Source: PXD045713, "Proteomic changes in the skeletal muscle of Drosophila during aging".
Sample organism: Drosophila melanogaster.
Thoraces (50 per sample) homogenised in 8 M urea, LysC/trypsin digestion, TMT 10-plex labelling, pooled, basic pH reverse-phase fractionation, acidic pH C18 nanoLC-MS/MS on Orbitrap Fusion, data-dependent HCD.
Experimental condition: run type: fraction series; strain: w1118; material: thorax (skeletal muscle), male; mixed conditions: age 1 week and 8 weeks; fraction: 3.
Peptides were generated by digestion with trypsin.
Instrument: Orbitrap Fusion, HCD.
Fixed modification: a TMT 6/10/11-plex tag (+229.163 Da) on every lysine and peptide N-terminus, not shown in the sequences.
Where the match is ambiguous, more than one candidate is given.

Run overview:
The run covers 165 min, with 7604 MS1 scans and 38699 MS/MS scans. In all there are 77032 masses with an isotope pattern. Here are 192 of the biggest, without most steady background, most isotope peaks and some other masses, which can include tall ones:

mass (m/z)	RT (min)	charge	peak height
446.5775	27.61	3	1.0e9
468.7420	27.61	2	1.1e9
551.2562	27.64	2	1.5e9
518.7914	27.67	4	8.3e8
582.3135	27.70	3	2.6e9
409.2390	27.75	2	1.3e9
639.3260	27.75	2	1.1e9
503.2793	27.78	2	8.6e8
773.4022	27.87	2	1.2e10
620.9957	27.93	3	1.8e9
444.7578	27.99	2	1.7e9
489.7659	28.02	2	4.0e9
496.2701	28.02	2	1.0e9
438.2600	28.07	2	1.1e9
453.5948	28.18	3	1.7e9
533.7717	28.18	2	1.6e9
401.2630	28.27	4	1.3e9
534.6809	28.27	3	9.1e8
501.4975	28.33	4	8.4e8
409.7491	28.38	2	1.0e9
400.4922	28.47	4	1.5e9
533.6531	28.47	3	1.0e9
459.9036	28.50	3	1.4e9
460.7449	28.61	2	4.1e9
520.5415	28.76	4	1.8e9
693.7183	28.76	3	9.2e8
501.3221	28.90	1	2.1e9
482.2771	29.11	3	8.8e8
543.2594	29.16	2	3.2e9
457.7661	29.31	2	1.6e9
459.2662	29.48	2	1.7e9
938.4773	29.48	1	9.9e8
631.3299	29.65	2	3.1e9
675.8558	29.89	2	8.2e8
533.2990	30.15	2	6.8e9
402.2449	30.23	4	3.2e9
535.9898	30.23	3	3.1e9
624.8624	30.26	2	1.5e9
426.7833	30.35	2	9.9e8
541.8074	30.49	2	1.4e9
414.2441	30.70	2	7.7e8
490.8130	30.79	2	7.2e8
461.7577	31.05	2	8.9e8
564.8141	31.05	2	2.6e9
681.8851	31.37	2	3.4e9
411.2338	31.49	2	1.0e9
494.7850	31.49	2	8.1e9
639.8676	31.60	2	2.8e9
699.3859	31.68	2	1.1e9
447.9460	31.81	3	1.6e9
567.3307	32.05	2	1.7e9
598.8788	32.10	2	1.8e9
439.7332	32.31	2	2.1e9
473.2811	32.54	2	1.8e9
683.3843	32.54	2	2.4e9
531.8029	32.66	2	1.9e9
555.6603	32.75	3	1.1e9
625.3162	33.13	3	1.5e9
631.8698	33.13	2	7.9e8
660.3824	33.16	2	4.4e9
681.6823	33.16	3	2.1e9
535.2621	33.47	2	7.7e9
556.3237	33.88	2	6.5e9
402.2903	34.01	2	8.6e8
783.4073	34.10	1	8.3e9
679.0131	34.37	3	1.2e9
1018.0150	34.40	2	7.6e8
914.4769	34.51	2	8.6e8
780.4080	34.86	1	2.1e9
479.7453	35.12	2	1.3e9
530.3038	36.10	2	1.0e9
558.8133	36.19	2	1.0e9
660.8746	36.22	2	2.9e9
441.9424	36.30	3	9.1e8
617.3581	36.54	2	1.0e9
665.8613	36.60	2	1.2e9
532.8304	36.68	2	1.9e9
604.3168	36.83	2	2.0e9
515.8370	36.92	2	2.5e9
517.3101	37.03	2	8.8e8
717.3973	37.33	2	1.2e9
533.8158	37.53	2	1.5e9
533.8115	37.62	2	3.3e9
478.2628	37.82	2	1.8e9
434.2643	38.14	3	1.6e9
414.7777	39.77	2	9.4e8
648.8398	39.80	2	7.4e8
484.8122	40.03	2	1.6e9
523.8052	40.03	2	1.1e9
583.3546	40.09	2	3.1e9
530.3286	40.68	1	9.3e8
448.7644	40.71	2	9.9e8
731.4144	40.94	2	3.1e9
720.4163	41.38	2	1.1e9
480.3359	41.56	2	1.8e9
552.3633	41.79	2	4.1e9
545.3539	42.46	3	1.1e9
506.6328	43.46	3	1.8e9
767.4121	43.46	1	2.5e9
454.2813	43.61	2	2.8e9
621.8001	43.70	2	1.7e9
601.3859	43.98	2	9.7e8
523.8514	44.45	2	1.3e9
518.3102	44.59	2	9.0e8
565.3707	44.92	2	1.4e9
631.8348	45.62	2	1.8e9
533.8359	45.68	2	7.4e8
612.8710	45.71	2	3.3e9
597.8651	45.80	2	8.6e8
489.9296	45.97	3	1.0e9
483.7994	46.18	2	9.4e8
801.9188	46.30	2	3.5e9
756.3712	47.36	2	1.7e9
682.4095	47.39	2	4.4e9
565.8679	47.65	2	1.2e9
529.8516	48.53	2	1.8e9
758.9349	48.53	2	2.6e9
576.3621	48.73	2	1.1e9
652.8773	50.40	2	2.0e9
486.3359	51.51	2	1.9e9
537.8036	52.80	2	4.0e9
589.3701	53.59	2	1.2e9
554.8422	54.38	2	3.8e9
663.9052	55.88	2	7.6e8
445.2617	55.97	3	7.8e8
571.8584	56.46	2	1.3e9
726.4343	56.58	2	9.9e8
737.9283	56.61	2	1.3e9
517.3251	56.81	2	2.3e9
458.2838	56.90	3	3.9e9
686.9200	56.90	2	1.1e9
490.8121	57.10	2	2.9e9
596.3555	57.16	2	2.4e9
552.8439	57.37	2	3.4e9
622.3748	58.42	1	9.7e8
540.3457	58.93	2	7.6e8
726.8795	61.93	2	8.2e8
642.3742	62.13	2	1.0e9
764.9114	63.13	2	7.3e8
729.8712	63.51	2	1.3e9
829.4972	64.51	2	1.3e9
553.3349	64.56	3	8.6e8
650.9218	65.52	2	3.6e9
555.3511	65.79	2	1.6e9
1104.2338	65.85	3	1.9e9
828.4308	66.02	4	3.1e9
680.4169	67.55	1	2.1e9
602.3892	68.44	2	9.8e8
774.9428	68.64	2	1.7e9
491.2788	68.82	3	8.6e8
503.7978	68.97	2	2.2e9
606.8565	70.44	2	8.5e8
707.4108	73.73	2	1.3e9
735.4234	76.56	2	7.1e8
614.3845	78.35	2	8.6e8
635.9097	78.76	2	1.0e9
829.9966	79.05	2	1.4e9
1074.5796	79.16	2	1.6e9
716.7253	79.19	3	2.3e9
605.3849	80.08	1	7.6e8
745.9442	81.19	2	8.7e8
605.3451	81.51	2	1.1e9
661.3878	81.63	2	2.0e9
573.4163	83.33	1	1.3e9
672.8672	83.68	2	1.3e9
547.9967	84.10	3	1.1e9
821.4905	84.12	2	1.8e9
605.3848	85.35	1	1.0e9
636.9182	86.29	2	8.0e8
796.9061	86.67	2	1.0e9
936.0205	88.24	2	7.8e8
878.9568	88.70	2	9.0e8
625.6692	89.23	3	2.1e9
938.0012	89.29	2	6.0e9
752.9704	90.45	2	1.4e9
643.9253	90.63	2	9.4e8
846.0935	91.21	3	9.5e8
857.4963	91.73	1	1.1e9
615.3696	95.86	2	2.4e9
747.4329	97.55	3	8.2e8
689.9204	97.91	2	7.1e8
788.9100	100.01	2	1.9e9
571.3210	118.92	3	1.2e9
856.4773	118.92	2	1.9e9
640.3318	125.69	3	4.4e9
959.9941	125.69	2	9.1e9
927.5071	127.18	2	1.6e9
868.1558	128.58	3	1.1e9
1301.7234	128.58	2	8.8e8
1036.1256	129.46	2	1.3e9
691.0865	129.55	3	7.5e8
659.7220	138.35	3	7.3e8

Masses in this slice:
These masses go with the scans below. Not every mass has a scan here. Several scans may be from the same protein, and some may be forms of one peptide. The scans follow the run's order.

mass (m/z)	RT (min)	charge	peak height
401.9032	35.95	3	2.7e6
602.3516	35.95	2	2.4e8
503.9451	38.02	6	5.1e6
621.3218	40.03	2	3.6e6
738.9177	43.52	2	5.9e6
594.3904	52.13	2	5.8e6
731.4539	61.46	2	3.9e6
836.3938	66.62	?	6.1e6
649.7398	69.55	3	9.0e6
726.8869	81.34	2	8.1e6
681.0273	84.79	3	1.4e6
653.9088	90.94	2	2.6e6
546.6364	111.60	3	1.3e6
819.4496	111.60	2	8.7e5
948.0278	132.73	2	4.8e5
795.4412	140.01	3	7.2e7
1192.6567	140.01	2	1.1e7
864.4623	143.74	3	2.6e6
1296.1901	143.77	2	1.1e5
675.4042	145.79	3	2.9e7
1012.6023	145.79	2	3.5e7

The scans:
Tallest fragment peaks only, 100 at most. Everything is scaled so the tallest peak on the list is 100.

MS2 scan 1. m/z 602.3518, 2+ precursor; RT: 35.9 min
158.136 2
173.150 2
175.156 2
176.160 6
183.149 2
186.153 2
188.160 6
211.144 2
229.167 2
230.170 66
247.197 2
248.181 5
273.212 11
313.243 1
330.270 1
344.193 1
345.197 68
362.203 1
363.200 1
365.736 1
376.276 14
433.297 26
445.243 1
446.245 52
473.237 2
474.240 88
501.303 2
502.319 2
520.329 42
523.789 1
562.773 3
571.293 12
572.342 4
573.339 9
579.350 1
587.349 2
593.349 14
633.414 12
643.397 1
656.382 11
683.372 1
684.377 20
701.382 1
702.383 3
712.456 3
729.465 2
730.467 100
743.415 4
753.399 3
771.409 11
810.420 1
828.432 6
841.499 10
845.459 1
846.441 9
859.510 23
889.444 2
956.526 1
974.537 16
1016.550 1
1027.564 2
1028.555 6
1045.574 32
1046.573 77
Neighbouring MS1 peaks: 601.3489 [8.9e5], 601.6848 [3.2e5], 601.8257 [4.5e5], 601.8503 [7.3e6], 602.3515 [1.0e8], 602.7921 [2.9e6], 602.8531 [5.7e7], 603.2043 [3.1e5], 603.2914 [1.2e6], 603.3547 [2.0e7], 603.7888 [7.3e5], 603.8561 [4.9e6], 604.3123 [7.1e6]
Annotated peaks: 376.28 is y1, 433.30 is y2, 520.33 is y3, 633.41 is y4, 730.47 is y5, 365.74 is y5++, 859.51 is y6, 345.20 is b1, 474.24 is b2, 571.29 is b3, 684.38 is b4, 771.41 is b5, 828.43 is b6, 502.32 is y3-H2O, 712.46 is y5-H2O, 841.50 is y6-H2O, 753.40 is b5-H2O, 810.42 is b6-H2O, 446.25 is a2, 656.38 is a4, 743.42 is a5, 593.35 is p-H2O++, 183.15 is int. PL-CO, 211.14 is int. PL, 230.17 is tag ion
Candidates, best first:
1. DEPLSGK: 95%
Protein: alpha-glucosidase (CG14935, A9UND4)

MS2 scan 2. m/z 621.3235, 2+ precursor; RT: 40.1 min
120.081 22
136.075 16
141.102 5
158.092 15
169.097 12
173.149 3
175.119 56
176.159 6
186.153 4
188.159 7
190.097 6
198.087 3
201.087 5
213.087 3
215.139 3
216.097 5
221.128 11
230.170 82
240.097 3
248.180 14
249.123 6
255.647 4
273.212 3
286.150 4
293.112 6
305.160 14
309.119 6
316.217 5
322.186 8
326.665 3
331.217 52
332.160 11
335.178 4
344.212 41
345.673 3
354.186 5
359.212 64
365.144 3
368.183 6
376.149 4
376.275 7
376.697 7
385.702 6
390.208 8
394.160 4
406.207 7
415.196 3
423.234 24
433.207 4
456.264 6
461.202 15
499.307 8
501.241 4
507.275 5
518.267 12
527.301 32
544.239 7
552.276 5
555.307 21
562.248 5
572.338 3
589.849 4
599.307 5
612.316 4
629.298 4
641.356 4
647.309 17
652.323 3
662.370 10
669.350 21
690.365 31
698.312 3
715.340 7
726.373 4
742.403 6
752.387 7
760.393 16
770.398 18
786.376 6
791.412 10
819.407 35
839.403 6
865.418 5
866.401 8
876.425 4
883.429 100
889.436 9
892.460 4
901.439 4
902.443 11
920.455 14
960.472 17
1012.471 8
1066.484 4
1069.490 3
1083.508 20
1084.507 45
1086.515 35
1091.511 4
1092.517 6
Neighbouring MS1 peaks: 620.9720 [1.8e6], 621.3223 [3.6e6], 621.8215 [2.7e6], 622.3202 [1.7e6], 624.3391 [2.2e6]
Annotated peaks: 175.12 is y1, 322.19 is y2, 423.23 is y3, 552.28 is y4, 715.34 is y5, 786.38 is y6, 883.43 is y7, 359.21 is b1, 456.26 is b2, 527.30 is b3, 690.37 is b4, 819.41 is b5, 920.46 is b6, 158.09 is y1-NH3, 305.16 is y2-NH3, 406.21 is y3-NH3, 698.31 is y5-NH3, 865.42 is y7-H2O, 866.40 is y7-NH3, 902.44 is b6-H2O, 331.22 is a1, 499.31 is a3, 662.37 is a4, 791.41 is a5, 892.46 is a6, 612.32 is p-H2O++, 141.10 is int. PA-CO, 169.10 is int. PA, 221.13 is int. TF-CO, 249.12 is int. TF, 293.11 is int. YE, 332.16 is int. PAY, 376.15 is int. YET-H2O, 394.16 is int. YET, 461.20 is int. PAYE, 562.25 is int. PAYET, 120.08 is imm F, 136.08 is imm Y, 230.17 is tag ion
Candidates, best first:
1. EPAYETFR: 99%
Protein: Uncharacterized protein, isoform D (BcDNA:GH07466, A0A0B4KH77)
Probably mixed in: NPNNTMAEIEQSQR [z=3] - 390.21 is y3, 518.27 is y4, 555.31 is b3, 647.31 is y5, 669.35 is b4, 760.39 is y6, 770.40 is b5, 889.44 is y7, 901.44 is b6, 960.47 is y8, 1091.51 is y9

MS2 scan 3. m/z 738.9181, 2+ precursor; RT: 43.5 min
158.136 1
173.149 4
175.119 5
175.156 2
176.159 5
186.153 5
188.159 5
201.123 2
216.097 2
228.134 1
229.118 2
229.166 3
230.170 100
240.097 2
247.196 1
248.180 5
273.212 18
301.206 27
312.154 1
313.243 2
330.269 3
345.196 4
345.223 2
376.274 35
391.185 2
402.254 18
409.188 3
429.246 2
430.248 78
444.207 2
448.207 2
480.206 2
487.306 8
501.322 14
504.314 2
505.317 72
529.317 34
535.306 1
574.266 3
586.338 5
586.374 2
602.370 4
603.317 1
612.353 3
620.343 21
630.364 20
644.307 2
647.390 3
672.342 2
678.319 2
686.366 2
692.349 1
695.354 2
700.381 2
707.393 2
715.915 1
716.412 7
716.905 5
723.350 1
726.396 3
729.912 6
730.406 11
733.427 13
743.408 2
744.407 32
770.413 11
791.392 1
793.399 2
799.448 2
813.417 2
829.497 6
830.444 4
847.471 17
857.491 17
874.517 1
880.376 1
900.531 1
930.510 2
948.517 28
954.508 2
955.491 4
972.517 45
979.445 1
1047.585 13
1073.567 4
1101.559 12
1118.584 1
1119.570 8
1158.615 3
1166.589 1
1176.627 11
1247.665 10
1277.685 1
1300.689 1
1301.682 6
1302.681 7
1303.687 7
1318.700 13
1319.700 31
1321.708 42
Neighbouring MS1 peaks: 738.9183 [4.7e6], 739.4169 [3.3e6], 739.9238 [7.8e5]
Annotated peaks: 376.27 is y1, 505.32 is y2, 620.34 is y3, 733.43 is y4, 847.47 is y5, 948.52 is y6, 529.32 is b3, 630.36 is b4, 744.41 is b5, 857.49 is b6, 972.52 is b7, 1101.56 is b8, 487.31 is y2-H2O, 603.32 is y3-NH3, 830.44 is y5-NH3, 930.51 is y6-H2O, 612.35 is b4-H2O, 726.40 is b5-H2O, 954.51 is b7-H2O, 955.49 is b7-NH3, 501.32 is a3, 602.37 is a4, 716.41 is a5, 829.50 is a6, 1073.57 is a8, 729.91 is p-H2O++, 730.41 is p-NH3++, 201.12 is int. LD-CO, 216.10 is int. TN, 228.13 is int. NL, 229.12 is int. LD, 444.21 is int. TNLD, 230.17 is tag ion
Candidates, best first:
1. GLETNLDEK: 99%
Protein: Liprin-alpha, isoform E (Liprin-alpha, M9PCD4)

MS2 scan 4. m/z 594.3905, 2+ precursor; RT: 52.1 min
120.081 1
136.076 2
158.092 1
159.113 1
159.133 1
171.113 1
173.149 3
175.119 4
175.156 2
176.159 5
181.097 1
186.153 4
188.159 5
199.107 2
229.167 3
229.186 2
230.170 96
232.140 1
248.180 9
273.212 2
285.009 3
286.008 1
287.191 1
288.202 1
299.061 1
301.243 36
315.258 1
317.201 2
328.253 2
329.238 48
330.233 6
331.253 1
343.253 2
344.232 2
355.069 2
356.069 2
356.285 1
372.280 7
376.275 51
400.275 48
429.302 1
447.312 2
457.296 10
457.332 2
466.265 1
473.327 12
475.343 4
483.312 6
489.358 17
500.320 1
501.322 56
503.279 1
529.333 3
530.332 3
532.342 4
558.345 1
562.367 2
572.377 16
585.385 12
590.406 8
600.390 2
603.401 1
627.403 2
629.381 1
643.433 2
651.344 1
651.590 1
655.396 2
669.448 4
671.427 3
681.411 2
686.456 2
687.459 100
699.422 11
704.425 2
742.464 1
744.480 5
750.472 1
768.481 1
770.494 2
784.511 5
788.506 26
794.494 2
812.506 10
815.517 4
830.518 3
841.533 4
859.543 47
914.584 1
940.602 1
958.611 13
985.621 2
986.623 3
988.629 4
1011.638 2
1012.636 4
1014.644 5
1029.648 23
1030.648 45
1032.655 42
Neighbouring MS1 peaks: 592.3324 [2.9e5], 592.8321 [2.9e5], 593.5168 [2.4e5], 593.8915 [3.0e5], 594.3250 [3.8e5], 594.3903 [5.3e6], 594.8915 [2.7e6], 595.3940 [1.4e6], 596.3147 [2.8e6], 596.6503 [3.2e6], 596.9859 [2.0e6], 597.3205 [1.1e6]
Annotated peaks: 376.28 is y1, 489.36 is y2, 590.41 is y3, 687.46 is y4, 344.23 is y4++, 788.51 is y5, 859.54 is y6, 329.24 is b1, 400.28 is b2, 501.32 is b3, 699.42 is b5, 812.51 is b6, 669.45 is y4-H2O, 770.49 is y5-H2O, 841.53 is y6-H2O, 483.31 is b3-H2O, 681.41 is b5-H2O, 794.49 is b6-H2O, 301.24 is a1, 372.28 is a2, 473.33 is a3, 671.43 is a5, 784.51 is a6, 585.39 is p-H2O++, 171.11 is int. TP-CO, 181.10 is int. TP-H2O, 199.11 is int. TP, 230.17 is tag ion
Candidates, best first:
1. VATPTLK: 90%
Protein: Protein grainyhead (grh, P13002)

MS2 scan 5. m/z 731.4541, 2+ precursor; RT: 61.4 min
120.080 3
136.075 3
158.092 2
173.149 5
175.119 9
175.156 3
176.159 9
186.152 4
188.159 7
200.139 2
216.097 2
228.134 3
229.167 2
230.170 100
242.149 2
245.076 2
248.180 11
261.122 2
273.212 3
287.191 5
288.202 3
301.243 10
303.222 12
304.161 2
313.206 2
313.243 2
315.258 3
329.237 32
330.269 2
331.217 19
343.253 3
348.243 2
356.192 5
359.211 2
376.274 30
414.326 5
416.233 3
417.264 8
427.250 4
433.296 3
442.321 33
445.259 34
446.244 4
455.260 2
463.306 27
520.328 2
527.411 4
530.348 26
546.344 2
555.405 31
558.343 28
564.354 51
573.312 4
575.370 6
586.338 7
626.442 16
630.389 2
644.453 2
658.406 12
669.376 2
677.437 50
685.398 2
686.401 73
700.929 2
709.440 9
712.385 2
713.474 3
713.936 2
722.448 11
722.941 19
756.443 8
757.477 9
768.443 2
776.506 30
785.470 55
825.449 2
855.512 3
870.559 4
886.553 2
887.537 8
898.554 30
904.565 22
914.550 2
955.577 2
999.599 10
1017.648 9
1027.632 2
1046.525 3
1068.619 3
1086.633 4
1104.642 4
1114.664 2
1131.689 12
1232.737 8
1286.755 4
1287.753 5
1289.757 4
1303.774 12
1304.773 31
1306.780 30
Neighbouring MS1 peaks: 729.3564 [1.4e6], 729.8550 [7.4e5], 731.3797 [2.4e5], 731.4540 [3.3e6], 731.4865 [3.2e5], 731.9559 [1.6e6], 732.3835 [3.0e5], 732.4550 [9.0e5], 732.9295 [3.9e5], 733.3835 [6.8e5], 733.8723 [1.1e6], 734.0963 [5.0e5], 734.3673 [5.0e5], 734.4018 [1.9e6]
Annotated peaks: 376.27 is y1, 463.31 is y2, 564.35 is y3, 677.44 is y4, 776.51 is y5, 904.57 is y6, 1017.65 is y7, 1131.69 is y8, 331.22 is b1, 445.26 is b2, 558.34 is b3, 686.40 is b4, 785.47 is b5, 898.55 is b6, 999.60 is b7, 1086.63 is b8, 546.34 is y3-H2O, 886.55 is y6-H2O, 887.54 is y6-NH3, 1114.66 is y8-NH3, 427.25 is b2-H2O, 669.38 is b4-NH3, 768.44 is b5-NH3, 1068.62 is b8-H2O, 303.22 is a1, 417.26 is a2, 530.35 is a3, 658.41 is a4, 757.48 is a5, 870.56 is a6, 722.45 is p-H2O++, 722.94 is p-NH3++, 200.14 is int. NL-CO, 228.13 is int. NL, 242.15 is int. LQ, 356.19 is int. NLQ, 455.26 is int. NLQV, 230.17 is tag ion
Candidates, best first:
1. TNLQVITSK: 99%
Protein: Serine/threonine-protein kinase mTor (mTor, Q9VK45)

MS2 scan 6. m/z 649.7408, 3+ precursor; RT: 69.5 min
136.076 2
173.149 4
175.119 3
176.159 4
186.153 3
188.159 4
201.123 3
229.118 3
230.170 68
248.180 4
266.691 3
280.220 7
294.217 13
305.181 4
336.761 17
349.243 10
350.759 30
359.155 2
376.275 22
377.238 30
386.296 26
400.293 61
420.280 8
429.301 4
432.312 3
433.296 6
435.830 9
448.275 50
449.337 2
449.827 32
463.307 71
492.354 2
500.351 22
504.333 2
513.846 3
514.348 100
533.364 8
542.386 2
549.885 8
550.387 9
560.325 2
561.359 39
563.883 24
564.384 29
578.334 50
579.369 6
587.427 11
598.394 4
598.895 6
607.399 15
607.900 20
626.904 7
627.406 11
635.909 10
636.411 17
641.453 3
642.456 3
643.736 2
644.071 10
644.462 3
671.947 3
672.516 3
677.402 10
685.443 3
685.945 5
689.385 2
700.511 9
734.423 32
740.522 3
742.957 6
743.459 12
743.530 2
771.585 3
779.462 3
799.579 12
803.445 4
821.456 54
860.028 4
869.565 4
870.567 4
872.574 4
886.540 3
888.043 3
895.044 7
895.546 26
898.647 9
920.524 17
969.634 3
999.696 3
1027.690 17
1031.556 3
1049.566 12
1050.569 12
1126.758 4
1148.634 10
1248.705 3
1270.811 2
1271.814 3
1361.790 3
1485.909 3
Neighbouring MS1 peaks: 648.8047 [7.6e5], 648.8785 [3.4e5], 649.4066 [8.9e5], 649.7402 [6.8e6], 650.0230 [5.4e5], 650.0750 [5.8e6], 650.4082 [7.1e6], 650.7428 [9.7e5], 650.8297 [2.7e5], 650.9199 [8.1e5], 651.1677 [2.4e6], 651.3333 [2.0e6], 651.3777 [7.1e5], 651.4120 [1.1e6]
Annotated peaks: 376.28 is y1, 463.31 is y2, 578.33 is y3, 677.40 is y4, 734.42 is y5, 821.46 is y6, 920.52 is y7, 1049.57 is y8, 1148.63 is y9, 587.43 is b1, 294.22 is b1++, 700.51 is b2, 350.76 is b2++, 799.58 is b3, 400.29 is b3++, 898.65 is b4, 449.83 is b4++, 1027.69 is b5, 514.35 is b5++, 1126.76 is b6, 563.88 is b6++, 607.40 is b7++, 1270.81 is b8, 635.91 is b8++, 685.44 is b9++, 742.96 is b10++, 560.33 is y3-H2O, 803.45 is y6-H2O, 1031.56 is y8-H2O, 598.39 is b7-H2O++, 626.90 is b8-H2O++, 672.52 is a2, 771.59 is a3, 999.70 is a5, 643.74 is p-H2O+++, 201.12 is int. VE-CO, 229.12 is int. VE, 359.16 is int. SGVD, 230.17 is tag ion, 564.38 is b6++ M+1, 598.90 is b7-H2O++ M+1, 607.90 is b7++ M+1, 627.41 is b8-H2O++ M+1, 1050.57 is y8 M+1, 1271.81 is b8 M+1
Candidates, best first:
1. KLVVEVSGVDSK: 99%
Protein: alpha-glucosidase (CG14935, A9UND4)

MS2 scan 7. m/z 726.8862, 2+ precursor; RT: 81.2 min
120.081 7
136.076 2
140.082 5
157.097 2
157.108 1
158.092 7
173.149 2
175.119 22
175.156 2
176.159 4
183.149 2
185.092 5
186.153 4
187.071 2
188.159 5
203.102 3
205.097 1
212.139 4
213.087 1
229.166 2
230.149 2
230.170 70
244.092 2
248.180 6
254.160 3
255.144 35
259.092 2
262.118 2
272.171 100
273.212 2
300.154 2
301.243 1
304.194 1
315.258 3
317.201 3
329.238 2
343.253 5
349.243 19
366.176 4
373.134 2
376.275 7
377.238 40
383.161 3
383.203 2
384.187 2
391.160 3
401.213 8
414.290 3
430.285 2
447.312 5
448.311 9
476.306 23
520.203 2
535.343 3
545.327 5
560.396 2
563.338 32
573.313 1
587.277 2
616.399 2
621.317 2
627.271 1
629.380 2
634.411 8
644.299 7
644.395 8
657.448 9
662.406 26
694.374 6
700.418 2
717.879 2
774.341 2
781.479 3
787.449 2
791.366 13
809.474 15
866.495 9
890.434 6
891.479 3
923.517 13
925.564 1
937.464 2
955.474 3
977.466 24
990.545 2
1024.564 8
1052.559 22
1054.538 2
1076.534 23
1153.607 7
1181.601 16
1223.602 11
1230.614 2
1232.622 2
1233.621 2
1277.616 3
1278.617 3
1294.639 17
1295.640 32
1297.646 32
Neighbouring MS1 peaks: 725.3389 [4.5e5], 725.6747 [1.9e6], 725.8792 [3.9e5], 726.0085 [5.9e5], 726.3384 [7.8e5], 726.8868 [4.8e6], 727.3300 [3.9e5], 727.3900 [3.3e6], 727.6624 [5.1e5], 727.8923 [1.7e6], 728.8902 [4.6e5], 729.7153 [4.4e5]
Annotated peaks: 175.12 is y1, 272.17 is y2, 401.21 is y3, 587.28 is y5, 644.30 is y6, 791.37 is y7, 890.43 is y8, 977.47 is y9, 1076.53 is y10, 377.24 is b1, 476.31 is b2, 563.34 is b3, 662.41 is b4, 809.47 is b5, 866.50 is b6, 923.52 is b7, 1052.56 is b8, 1181.60 is b9, 157.11 is y1-H2O, 158.09 is y1-NH3, 254.16 is y2-H2O, 255.14 is y2-NH3, 383.20 is y3-H2O, 384.19 is y3-NH3, 627.27 is y6-NH3, 774.34 is y7-NH3, 545.33 is b3-H2O, 644.40 is b4-H2O, 349.24 is a1, 448.31 is a2, 535.34 is a3, 634.41 is a4, 781.48 is a5, 1024.56 is a8, 1153.61 is a9, 717.88 is p-H2O++, 187.07 is int. GE, 205.10 is int. FG, 244.09 is int. GGE, 259.09 is int. EE, 262.12 is int. FGG, 373.13 is int. GGEE, 391.16 is int. FGGE, 120.08 is imm F, 230.17 is tag ion
Candidates, best first:
1. FVSVFGGEEPR: 99%
Protein: High affinity cAMP-specific and IBMX-insensitive 3',5'-cyclic phosphodiesterase 8 (Pde8, Q6NNF2)

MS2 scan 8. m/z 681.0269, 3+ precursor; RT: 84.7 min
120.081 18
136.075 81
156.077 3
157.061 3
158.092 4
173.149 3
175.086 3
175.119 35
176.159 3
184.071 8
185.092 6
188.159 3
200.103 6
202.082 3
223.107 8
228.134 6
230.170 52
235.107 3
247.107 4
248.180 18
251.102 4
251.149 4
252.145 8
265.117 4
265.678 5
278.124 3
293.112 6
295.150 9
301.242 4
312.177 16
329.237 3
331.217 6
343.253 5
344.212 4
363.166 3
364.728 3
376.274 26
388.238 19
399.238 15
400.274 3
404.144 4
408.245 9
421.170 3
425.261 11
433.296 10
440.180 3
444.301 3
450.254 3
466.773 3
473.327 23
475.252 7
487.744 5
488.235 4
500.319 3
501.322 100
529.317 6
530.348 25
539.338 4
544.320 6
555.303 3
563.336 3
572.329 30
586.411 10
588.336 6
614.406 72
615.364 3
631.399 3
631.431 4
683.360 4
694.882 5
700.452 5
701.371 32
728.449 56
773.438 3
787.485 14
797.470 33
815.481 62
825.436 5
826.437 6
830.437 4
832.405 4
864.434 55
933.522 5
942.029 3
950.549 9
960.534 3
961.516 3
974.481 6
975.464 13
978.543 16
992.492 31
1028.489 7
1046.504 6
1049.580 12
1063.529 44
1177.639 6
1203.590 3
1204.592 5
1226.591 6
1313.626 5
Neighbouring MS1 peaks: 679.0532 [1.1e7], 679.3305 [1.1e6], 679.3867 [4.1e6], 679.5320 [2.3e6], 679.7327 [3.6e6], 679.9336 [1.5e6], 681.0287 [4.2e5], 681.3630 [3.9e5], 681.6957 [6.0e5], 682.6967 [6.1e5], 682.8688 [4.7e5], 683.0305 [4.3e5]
Annotated peaks: 175.12 is y1, 312.18 is y2, 425.26 is y3, 572.33 is y4, 701.37 is y5, 864.43 is y6, 992.49 is y7, 1063.53 is y8, 1226.59 is y9, 1313.63 is y10, 331.22 is b1, 388.24 is b2, 501.32 is b3, 614.41 is b4, 728.45 is b5, 815.48 is b6, 978.54 is b7, 1049.58 is b8, 1177.64 is b9, 158.09 is y1-NH3, 295.15 is y2-NH3, 555.30 is y4-NH3, 683.36 is y5-H2O, 974.48 is y7-H2O, 975.46 is y7-NH3, 487.74 is y7-H2O++, 488.24 is y7-NH3++, 1046.50 is y8-NH3, 797.47 is b6-H2O, 960.53 is b7-H2O, 961.52 is b7-NH3, 473.33 is a3, 586.41 is a4, 700.45 is a5, 787.49 is a6, 950.55 is a7, 184.07 is int. NS-H2O, 200.10 is int. AQ, 202.08 is int. NS, 223.11 is int. SY-CO, 228.13 is int. IN, 235.11 is int. YA, 251.10 is int. SY, 251.15 is int. LH, 265.12 is int. YE-CO, 293.11 is int. YE, 363.17 is int. YAQ, 421.17 is int. QYE, 440.18 is int. YEF, 120.08 is imm F, 136.08 is imm Y, 230.17 is tag ion
Candidates, best first:
1. TGLINSYAQYEFLHR: 99%
Protein: Tyrosine-protein phosphatase 69D (Ptp69D, P16620)

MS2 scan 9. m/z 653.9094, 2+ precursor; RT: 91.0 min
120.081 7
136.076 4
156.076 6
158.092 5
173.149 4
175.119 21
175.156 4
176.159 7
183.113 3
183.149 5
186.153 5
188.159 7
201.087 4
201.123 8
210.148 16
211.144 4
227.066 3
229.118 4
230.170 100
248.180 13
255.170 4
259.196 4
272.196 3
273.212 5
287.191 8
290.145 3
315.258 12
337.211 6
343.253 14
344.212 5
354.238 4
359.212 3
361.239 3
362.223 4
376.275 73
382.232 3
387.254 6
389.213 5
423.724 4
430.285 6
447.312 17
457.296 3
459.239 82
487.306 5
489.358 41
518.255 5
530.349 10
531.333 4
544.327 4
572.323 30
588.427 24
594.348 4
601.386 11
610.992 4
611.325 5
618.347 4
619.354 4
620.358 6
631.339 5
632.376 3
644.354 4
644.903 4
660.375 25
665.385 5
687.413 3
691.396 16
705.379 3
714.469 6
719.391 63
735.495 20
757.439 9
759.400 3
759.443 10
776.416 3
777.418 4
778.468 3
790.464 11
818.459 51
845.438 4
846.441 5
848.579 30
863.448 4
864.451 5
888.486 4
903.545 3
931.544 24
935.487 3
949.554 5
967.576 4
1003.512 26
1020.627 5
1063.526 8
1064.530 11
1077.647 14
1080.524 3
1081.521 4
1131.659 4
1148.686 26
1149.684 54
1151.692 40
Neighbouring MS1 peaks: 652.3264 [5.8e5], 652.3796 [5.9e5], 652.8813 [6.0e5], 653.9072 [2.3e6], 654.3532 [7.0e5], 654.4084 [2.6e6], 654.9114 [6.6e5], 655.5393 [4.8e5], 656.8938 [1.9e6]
Annotated peaks: 376.28 is y1, 489.36 is y2, 588.43 is y3, 735.50 is y4, 848.58 is y5, 1020.63 is y7, 287.19 is b1, 344.21 is b2, 459.24 is b3, 572.32 is b4, 719.39 is b5, 818.46 is b6, 931.54 is b7, 259.20 is a1, 544.33 is a4, 691.40 is a5, 790.46 is a6, 903.55 is a7, 644.90 is p-H2O++, 120.08 is imm F, 230.17 is tag ion
Candidates, best first:
1. GGDLFVLK: 95%
Protein: BcDNA.GH03377 (Dmel\CG17712, Q9Y153)

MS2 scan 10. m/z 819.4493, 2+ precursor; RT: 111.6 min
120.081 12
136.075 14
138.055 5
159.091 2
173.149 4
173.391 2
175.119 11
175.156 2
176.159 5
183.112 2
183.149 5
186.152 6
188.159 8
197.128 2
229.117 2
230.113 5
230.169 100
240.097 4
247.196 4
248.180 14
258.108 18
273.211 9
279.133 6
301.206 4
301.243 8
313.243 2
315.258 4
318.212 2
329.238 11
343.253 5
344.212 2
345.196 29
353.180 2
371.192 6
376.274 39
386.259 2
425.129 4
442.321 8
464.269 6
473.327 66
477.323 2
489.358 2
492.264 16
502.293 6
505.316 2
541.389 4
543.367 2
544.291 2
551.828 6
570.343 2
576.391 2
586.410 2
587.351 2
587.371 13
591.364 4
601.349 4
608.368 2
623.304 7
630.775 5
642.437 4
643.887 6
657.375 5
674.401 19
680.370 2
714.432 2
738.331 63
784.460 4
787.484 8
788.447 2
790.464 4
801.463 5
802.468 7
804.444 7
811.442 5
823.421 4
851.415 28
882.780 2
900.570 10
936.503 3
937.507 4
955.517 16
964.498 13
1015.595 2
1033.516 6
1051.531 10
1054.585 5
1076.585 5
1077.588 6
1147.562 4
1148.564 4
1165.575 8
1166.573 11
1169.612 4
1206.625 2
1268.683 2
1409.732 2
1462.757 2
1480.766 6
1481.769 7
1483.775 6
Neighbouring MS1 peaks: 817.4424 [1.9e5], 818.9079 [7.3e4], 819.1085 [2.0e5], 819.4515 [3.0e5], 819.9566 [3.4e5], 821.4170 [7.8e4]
Annotated peaks: 376.27 is y1, 473.33 is y2, 587.37 is y3, 674.40 is y4, 787.48 is y5, 900.57 is y6, 1015.60 is y7, 345.20 is b1, 492.26 is b2, 623.30 is b3, 738.33 is b4, 851.42 is b5, 964.50 is b6, 1051.53 is b7, 1165.58 is b8, 570.34 is y3-NH3, 657.38 is y4-NH3, 1033.52 is b7-H2O, 1147.56 is b8-H2O, 464.27 is a2, 823.42 is a5, 936.50 is a6, 229.12 is int. DL, 120.08 is imm F, 230.17 is tag ion, 1148.56 is b8-H2O M+1, 1166.57 is b8 M+1
Candidates, best first:
1. DFMDLLSNPK: 99%
Protein: LD31163p (ssp, Q9VTT3)

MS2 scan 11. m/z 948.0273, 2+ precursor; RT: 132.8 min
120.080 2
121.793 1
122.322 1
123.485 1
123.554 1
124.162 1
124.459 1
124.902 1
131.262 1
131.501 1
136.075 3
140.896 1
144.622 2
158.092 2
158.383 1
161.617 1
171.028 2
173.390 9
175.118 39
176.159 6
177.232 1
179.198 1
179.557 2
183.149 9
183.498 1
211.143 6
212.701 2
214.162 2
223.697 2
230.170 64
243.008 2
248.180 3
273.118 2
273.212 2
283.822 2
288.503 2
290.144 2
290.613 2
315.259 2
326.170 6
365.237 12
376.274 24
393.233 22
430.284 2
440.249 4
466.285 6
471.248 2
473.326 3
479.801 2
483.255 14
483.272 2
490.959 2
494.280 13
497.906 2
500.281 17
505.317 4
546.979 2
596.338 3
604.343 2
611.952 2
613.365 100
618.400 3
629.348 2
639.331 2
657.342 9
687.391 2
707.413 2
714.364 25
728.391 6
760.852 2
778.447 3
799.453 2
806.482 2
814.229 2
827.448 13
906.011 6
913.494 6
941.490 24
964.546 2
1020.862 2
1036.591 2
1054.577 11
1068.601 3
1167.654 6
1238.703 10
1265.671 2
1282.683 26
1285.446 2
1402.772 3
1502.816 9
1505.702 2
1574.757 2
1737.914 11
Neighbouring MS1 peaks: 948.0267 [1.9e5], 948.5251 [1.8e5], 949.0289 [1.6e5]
Annotated peaks: 175.12 is y1, 290.14 is y2, 500.28 is y4, 613.37 is y5, 728.39 is y6, 1068.60 is y9, 1238.70 is y11, 1502.82 is y13, 393.23 is b1, 494.28 is b2, 657.34 is b3, 714.36 is b4, 827.45 is b5, 941.49 is b6, 1054.58 is b7, 1167.65 is b8, 1282.68 is b9, 158.09 is y1-NH3, 273.12 is y2-NH3, 483.26 is y4-NH3, 596.34 is y5-NH3, 639.33 is b3-H2O, 365.24 is a1, 466.29 is a2, 629.35 is a3, 799.45 is a5, 913.49 is a6, 183.15 is int. LP-CO, 211.14 is int. LP, 326.17 is int. DLP, 136.08 is imm Y, 230.17 is tag ion
Candidates, best first:
1. YTYGINLLDLPLDR: 99%
Protein: Probable Rho GTPase-activating protein CG5521 (CG5521, Q9VB98)

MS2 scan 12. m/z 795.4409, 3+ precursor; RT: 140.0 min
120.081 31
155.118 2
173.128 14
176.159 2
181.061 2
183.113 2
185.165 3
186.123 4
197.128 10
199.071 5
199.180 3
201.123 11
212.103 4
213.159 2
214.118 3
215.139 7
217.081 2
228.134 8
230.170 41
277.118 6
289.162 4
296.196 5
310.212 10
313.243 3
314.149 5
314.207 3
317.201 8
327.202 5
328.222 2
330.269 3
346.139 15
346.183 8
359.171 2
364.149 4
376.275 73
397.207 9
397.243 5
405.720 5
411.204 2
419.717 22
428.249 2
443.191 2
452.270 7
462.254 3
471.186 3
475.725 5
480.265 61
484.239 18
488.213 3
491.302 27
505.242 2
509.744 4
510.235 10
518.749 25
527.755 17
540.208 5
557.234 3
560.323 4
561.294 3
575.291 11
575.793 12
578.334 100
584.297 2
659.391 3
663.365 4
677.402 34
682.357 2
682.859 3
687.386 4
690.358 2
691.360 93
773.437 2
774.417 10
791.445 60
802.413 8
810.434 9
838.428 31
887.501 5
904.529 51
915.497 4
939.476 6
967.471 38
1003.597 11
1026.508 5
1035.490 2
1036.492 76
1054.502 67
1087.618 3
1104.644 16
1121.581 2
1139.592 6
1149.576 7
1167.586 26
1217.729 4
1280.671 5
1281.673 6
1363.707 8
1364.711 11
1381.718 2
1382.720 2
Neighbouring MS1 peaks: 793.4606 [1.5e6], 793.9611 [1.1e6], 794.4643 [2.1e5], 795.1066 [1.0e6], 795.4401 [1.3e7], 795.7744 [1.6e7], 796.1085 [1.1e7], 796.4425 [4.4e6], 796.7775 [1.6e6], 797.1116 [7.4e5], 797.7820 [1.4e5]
Annotated peaks: 376.28 is y1, 491.30 is y2, 578.33 is y3, 677.40 is y4, 791.45 is y5, 904.53 is y6, 1003.60 is y7, 1104.64 is y8, 1217.73 is y9, 317.20 is b1, 480.27 is b2, 691.36 is b4, 838.43 is b5, 967.47 is b6, 1054.50 is b7, 1167.59 is b8, 1280.67 is b9, 1381.72 is b10, 560.32 is y3-H2O, 659.39 is y4-H2O, 773.44 is y5-H2O, 774.42 is y5-NH3, 887.50 is y6-NH3, 1087.62 is y8-NH3, 462.25 is b2-H2O, 1036.49 is b7-H2O, 1149.58 is b8-H2O, 1363.71 is b10-H2O, 452.27 is a2, 663.37 is a4, 810.43 is a5, 939.48 is a6, 1026.51 is a7, 1139.59 is a8, 173.13 is int. SI-CO, 183.11 is int. SI-H2O, 185.17 is int. VI-CO, 186.12 is int. NV-CO, 197.13 is int. IT-H2O, 199.07 is int. ES-H2O, 201.12 is int. SI, 212.10 is int. PN, 213.16 is int. VI, 214.12 is int. NV, 215.14 is int. IT, 217.08 is int. ES, 228.13 is int. IN, 277.12 is int. FE, 296.20 is int. SII-H2O, 310.21 is int. IIT-H2O, 314.21 is int. SII, 327.20 is int. VIN, 328.22 is int. IIT, 346.14 is int. FES-H2O, 359.17 is int. PNF, 364.15 is int. FES, 428.25 is int. TVIN, 488.21 is int. PNFE, 120.08 is imm F, 230.17 is tag ion, 1281.67 is b9 M+1, 1364.71 is b10-H2O M+1, 1382.72 is b10 M+1
Candidates, best first:
1. SYPNFESIITVINVSDK: 99%
Protein: alpha-glucosidase (CG14935, A9UND4)

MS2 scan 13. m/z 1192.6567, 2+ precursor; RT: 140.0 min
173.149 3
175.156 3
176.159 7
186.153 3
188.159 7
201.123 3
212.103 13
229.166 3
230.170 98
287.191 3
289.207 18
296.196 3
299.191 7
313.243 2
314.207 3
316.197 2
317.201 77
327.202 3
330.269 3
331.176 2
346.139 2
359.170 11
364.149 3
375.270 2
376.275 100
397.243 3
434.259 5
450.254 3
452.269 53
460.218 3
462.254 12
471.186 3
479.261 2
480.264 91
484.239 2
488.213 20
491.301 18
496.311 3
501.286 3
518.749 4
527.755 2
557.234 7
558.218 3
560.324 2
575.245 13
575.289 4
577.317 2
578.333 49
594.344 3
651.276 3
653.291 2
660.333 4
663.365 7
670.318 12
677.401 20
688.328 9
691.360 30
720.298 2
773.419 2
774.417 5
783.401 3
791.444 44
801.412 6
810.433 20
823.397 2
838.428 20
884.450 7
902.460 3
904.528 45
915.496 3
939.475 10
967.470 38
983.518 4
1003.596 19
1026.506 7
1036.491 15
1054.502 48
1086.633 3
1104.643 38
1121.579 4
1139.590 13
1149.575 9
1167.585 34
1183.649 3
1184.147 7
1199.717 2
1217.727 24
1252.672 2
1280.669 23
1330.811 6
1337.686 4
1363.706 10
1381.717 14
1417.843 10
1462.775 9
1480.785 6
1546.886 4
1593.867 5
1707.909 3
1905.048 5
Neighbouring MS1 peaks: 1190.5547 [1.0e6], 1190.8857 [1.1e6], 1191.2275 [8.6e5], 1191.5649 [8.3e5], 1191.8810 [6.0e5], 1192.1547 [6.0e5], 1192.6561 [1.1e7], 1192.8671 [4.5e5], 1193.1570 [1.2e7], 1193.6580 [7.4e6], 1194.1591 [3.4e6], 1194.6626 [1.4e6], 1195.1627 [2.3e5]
The same neutral mass as scan 12, in a different charge state and at about the same time. Recurring here: that scan's y2, y3, y4, y5, y6, y7, y8 and y9.
Annotated peaks: 376.28 is y1, 491.30 is y2, 578.33 is y3, 677.40 is y4, 791.44 is y5, 904.53 is y6, 1003.60 is y7, 1104.64 is y8, 1217.73 is y9, 1330.81 is y10, 1417.84 is y11, 1546.89 is y12, 1905.05 is y15, 317.20 is b1, 480.26 is b2, 577.32 is b3, 691.36 is b4, 838.43 is b5, 967.47 is b6, 1054.50 is b7, 1167.59 is b8, 1280.67 is b9, 1381.72 is b10, 1480.79 is b11, 1593.87 is b12, 1707.91 is b13, 560.32 is y3-H2O, 774.42 is y5-NH3, 1086.63 is y8-H2O, 1199.72 is y9-H2O, 462.25 is b2-H2O, 1036.49 is b7-H2O, 1149.58 is b8-H2O, 1363.71 is b10-H2O, 1462.78 is b11-H2O, 289.21 is a1, 452.27 is a2, 663.37 is a4, 810.43 is a5, 939.48 is a6, 1026.51 is a7, 1139.59 is a8, 1252.67 is a9, 1183.65 is p-H2O++, 1184.15 is p-NH3++, 201.12 is int. SI, 212.10 is int. PN, 296.20 is int. SII-H2O, 314.21 is int. SII, 327.20 is int. VIN, 346.14 is int. FES-H2O, 359.17 is int. PNF, 364.15 is int. FES, 488.21 is int. PNFE, 575.25 is int. PNFES, 688.33 is int. PNFESI, 230.17 is tag ion
Candidates, best first:
1. SYPNFESIITVINVSDK: 99%
Protein: alpha-glucosidase (CG14935, A9UND4)

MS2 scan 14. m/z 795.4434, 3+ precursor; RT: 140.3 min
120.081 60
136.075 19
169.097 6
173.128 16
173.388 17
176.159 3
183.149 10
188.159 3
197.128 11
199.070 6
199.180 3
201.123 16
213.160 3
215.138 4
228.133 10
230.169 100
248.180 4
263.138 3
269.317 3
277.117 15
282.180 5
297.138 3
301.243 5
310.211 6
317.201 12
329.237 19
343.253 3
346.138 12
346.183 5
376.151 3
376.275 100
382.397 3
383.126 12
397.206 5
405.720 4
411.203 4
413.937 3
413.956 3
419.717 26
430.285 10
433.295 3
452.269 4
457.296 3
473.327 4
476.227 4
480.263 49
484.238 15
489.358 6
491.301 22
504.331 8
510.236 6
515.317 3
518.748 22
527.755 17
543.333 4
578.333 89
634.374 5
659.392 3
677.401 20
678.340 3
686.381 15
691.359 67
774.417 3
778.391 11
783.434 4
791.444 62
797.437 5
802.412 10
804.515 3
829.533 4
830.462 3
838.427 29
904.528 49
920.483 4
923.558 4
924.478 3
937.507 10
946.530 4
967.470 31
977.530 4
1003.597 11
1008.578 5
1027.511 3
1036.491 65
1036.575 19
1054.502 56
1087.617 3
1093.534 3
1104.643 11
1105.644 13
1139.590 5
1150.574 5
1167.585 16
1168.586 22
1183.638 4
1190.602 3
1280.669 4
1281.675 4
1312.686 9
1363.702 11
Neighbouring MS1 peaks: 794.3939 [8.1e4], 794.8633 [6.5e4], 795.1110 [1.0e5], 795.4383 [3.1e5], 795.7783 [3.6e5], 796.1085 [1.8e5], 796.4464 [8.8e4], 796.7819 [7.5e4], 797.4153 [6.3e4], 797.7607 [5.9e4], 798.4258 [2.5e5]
Same precursor as scan 12 and at about the same time. Recurring here: scan 12's y1, y2, y3, y4, y5, y6, y7 and y8.
Annotated peaks: 376.28 is y1, 491.30 is y2, 578.33 is y3, 677.40 is y4, 791.44 is y5, 904.53 is y6, 1003.60 is y7, 1104.64 is y8, 317.20 is b1, 480.26 is b2, 691.36 is b4, 838.43 is b5, 967.47 is b6, 1054.50 is b7, 1167.59 is b8, 1280.67 is b9, 659.39 is y4-H2O, 774.42 is y5-NH3, 1087.62 is y8-NH3, 1036.49 is b7-H2O, 1363.70 is b10-H2O, 452.27 is a2, 1139.59 is a8, 173.13 is int. SI-CO, 197.13 is int. IT-H2O, 201.12 is int. SI, 213.16 is int. VI, 215.14 is int. IT, 228.13 is int. IN, 277.12 is int. FE, 120.08 is imm F, 136.08 is imm Y, 230.17 is tag ion, 1105.64 is y8 M+1, 1168.59 is b8 M+1, 1281.68 is b9 M+1
Candidates, best first:
1. SYPNFESIITVINVSDK: 99%
Protein: alpha-glucosidase (CG14935, A9UND4)

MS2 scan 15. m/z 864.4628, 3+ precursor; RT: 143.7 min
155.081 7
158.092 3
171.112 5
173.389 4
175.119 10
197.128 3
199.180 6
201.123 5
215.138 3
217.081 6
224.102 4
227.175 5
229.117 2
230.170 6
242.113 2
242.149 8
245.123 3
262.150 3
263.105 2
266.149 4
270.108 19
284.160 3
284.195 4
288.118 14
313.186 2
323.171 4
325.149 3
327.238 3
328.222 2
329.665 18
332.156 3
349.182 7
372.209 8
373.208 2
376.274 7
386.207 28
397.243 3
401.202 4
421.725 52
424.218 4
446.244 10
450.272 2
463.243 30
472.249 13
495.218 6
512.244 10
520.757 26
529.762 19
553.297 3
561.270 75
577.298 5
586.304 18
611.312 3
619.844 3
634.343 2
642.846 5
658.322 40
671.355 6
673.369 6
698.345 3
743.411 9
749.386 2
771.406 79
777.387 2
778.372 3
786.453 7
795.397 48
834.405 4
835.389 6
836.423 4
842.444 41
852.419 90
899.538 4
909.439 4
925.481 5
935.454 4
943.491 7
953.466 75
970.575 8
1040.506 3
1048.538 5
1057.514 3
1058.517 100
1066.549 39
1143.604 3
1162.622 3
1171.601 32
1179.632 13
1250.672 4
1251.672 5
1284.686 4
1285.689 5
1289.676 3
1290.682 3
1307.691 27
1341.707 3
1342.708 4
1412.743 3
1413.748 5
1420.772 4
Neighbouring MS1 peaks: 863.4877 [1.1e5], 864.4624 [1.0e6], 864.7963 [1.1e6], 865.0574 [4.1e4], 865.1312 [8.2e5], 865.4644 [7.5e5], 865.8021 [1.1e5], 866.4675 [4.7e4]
Annotated peaks: 175.12 is y1, 262.15 is y2, 349.18 is y3, 512.24 is y4, 611.31 is y5, 698.35 is y6, 795.40 is y7, 852.42 is y8, 953.47 is y9, 1066.55 is y10, 1179.63 is y11, 1250.67 is y12, 1307.69 is y13, 1420.77 is y14, 446.24 is b2, 561.27 is b3, 658.32 is b4, 771.41 is b5, 842.44 is b6, 943.49 is b7, 1058.52 is b8, 1171.60 is b9, 1284.69 is b10, 1341.71 is b11, 1412.74 is b12, 158.09 is y1-NH3, 245.12 is y2-NH3, 332.16 is y3-NH3, 495.22 is y4-NH3, 777.39 is y7-H2O, 778.37 is y7-NH3, 834.41 is y8-H2O, 835.39 is y8-NH3, 935.45 is y9-H2O, 1048.54 is y10-H2O, 1289.68 is y13-H2O, 925.48 is b7-H2O, 1040.51 is b8-H2O, 743.41 is a5, 1143.60 is a9, 155.08 is int. GP, 171.11 is int. IG, 197.13 is int. LT-H2O, 199.18 is int. LI-CO, 201.12 is int. DL-CO, 215.14 is int. LT, 217.08 is int. TD, 224.10 is int. GPS-H2O, 227.18 is int. LI, 229.12 is int. DL, 242.11 is int. GPS, 242.15 is int. IGA, 266.15 is int. PSV-H2O, 270.11 is int. ATD-H2O, 284.16 is int. PSV, 284.20 is int. LIG, 288.12 is int. ATD, 328.22 is int. LLT, 401.20 is int. IATD, 230.17 is tag ion, 1251.67 is y12 M+1, 1285.69 is b10 M+1, 1290.68 is y13-H2O M+1, 1342.71 is b11 M+1
Candidates, best first:
1. TDDPIATDLIGALLTGPSVYSSR: 99%
Protein: High affinity cAMP-specific and IBMX-insensitive 3',5'-cyclic phosphodiesterase 8 (Pde8, Q6NNF2)

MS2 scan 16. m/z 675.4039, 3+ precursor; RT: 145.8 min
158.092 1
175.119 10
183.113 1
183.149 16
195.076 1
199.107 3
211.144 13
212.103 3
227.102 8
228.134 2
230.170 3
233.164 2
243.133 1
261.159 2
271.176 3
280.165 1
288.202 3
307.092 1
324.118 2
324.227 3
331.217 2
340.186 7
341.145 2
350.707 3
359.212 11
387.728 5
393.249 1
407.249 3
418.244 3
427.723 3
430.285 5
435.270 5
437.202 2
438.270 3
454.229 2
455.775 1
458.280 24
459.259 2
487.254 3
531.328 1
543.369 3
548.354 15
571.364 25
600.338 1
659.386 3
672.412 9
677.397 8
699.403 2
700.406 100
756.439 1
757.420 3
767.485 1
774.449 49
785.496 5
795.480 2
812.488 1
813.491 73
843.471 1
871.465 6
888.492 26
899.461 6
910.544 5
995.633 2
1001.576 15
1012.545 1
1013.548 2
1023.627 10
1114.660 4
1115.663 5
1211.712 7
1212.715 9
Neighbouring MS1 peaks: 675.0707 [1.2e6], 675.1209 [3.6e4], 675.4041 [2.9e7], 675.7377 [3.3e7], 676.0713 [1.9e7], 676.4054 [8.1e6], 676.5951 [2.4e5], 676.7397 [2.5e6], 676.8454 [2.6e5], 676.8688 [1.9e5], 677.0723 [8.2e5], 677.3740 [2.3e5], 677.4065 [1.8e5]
Annotated peaks: 175.12 is y1, 288.20 is y2, 435.27 is y3, 548.35 is y4, 677.40 is y5, 774.45 is y6, 387.73 is y6++, 888.49 is y7, 1001.58 is y8, 1114.66 is y9, 1211.71 is y10, 359.21 is b1, 458.28 is b2, 571.36 is b3, 700.41 is b4, 813.49 is b5, 910.54 is b6, 1023.63 is b7, 158.09 is y1-NH3, 271.18 is y2-NH3, 418.24 is y3-NH3, 531.33 is y4-NH3, 659.39 is y5-H2O, 756.44 is y6-H2O, 757.42 is y6-NH3, 871.47 is y7-NH3, 795.48 is b5-H2O, 331.22 is a1, 430.29 is a2, 543.37 is a3, 672.41 is a4, 785.50 is a5, 995.63 is a7, 183.15 is int. LP-CO, 199.11 is int. PE-CO, 211.14 is int. LP, 212.10 is int. NP, 227.10 is int. PE, 228.13 is int. LN, 233.16 is int. LF-CO, 243.13 is int. IE, 261.16 is int. LF, 324.23 is int. LPL, 340.19 is int. ELP, 341.15 is int. NPE, 438.27 is int. PLLN, 454.23 is int. LNPE, 487.25 is int. PELF, 600.34 is int. PELFL, 230.17 is tag ion, 1115.66 is y9 M+1, 1212.72 is y10 M+1
Candidates, best first:
1. EVIELPLLNPELFLR: 99%
Protein: LP16188p (Rpt4-RA, C1C3F8)

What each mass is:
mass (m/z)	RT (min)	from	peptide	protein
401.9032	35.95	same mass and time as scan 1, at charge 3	DEPLSGK	alpha-glucosidase (A9UND4)
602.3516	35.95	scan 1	DEPLSGK	alpha-glucosidase (A9UND4)
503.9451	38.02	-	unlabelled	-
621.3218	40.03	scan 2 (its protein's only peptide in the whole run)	EPAYETFR	Uncharacterized protein, isoform D (A0A0B4KH77) (rests on one peptide)
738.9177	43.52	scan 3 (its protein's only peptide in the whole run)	GLETNLDEK	Liprin-alpha (rests on one peptide)
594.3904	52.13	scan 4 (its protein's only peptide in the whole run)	VATPTLK	grh (rests on one peptide)
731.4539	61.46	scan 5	TNLQVITSK	mTor
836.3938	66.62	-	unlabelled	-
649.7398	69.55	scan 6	KLVVEVSGVDSK	alpha-glucosidase (A9UND4)
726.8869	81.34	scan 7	FVSVFGGEEPR	Pde8
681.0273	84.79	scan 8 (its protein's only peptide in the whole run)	TGLINSYAQYEFLHR	Ptp69D (rests on one peptide)
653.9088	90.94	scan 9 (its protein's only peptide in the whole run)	GGDLFVLK	BcDNA.GH03377 (Q9Y153) (rests on one peptide)
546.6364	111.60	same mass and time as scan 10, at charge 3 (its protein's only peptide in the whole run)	DFMDLLSNPK	ssp (rests on one peptide)
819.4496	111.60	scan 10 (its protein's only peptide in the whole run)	DFMDLLSNPK	ssp (rests on one peptide)
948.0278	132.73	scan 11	YTYGINLLDLPLDR	CG5521
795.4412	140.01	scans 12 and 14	SYPNFESIITVINVSDK	alpha-glucosidase (A9UND4)
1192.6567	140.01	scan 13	SYPNFESIITVINVSDK	alpha-glucosidase (A9UND4)
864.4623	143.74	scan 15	TDDPIATDLIGALLTGPSVYSSR	Pde8
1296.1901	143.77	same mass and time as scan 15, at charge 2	TDDPIATDLIGALLTGPSVYSSR	Pde8
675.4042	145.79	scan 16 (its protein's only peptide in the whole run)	EVIELPLLNPELFLR	Rpt4-RA (rests on one peptide)
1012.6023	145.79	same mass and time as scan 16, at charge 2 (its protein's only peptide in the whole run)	EVIELPLLNPELFLR	Rpt4-RA (rests on one peptide)

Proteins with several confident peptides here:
- Scans 1, 6, 12, 13 and 14: 3 peptides of alpha-glucosidase (CG14935, A9UND4). These scans cover residues 245-251, 516-532 and 547-558 of its 583 residues.
- Scans 7 and 15: 2 peptides of High affinity cAMP-specific and IBMX-insensitive 3',5'-cyclic phosphodiesterase 8 (Pde8, Q6NNF2). These scans cover residues 520-542 and 766-776 of its 914 residues.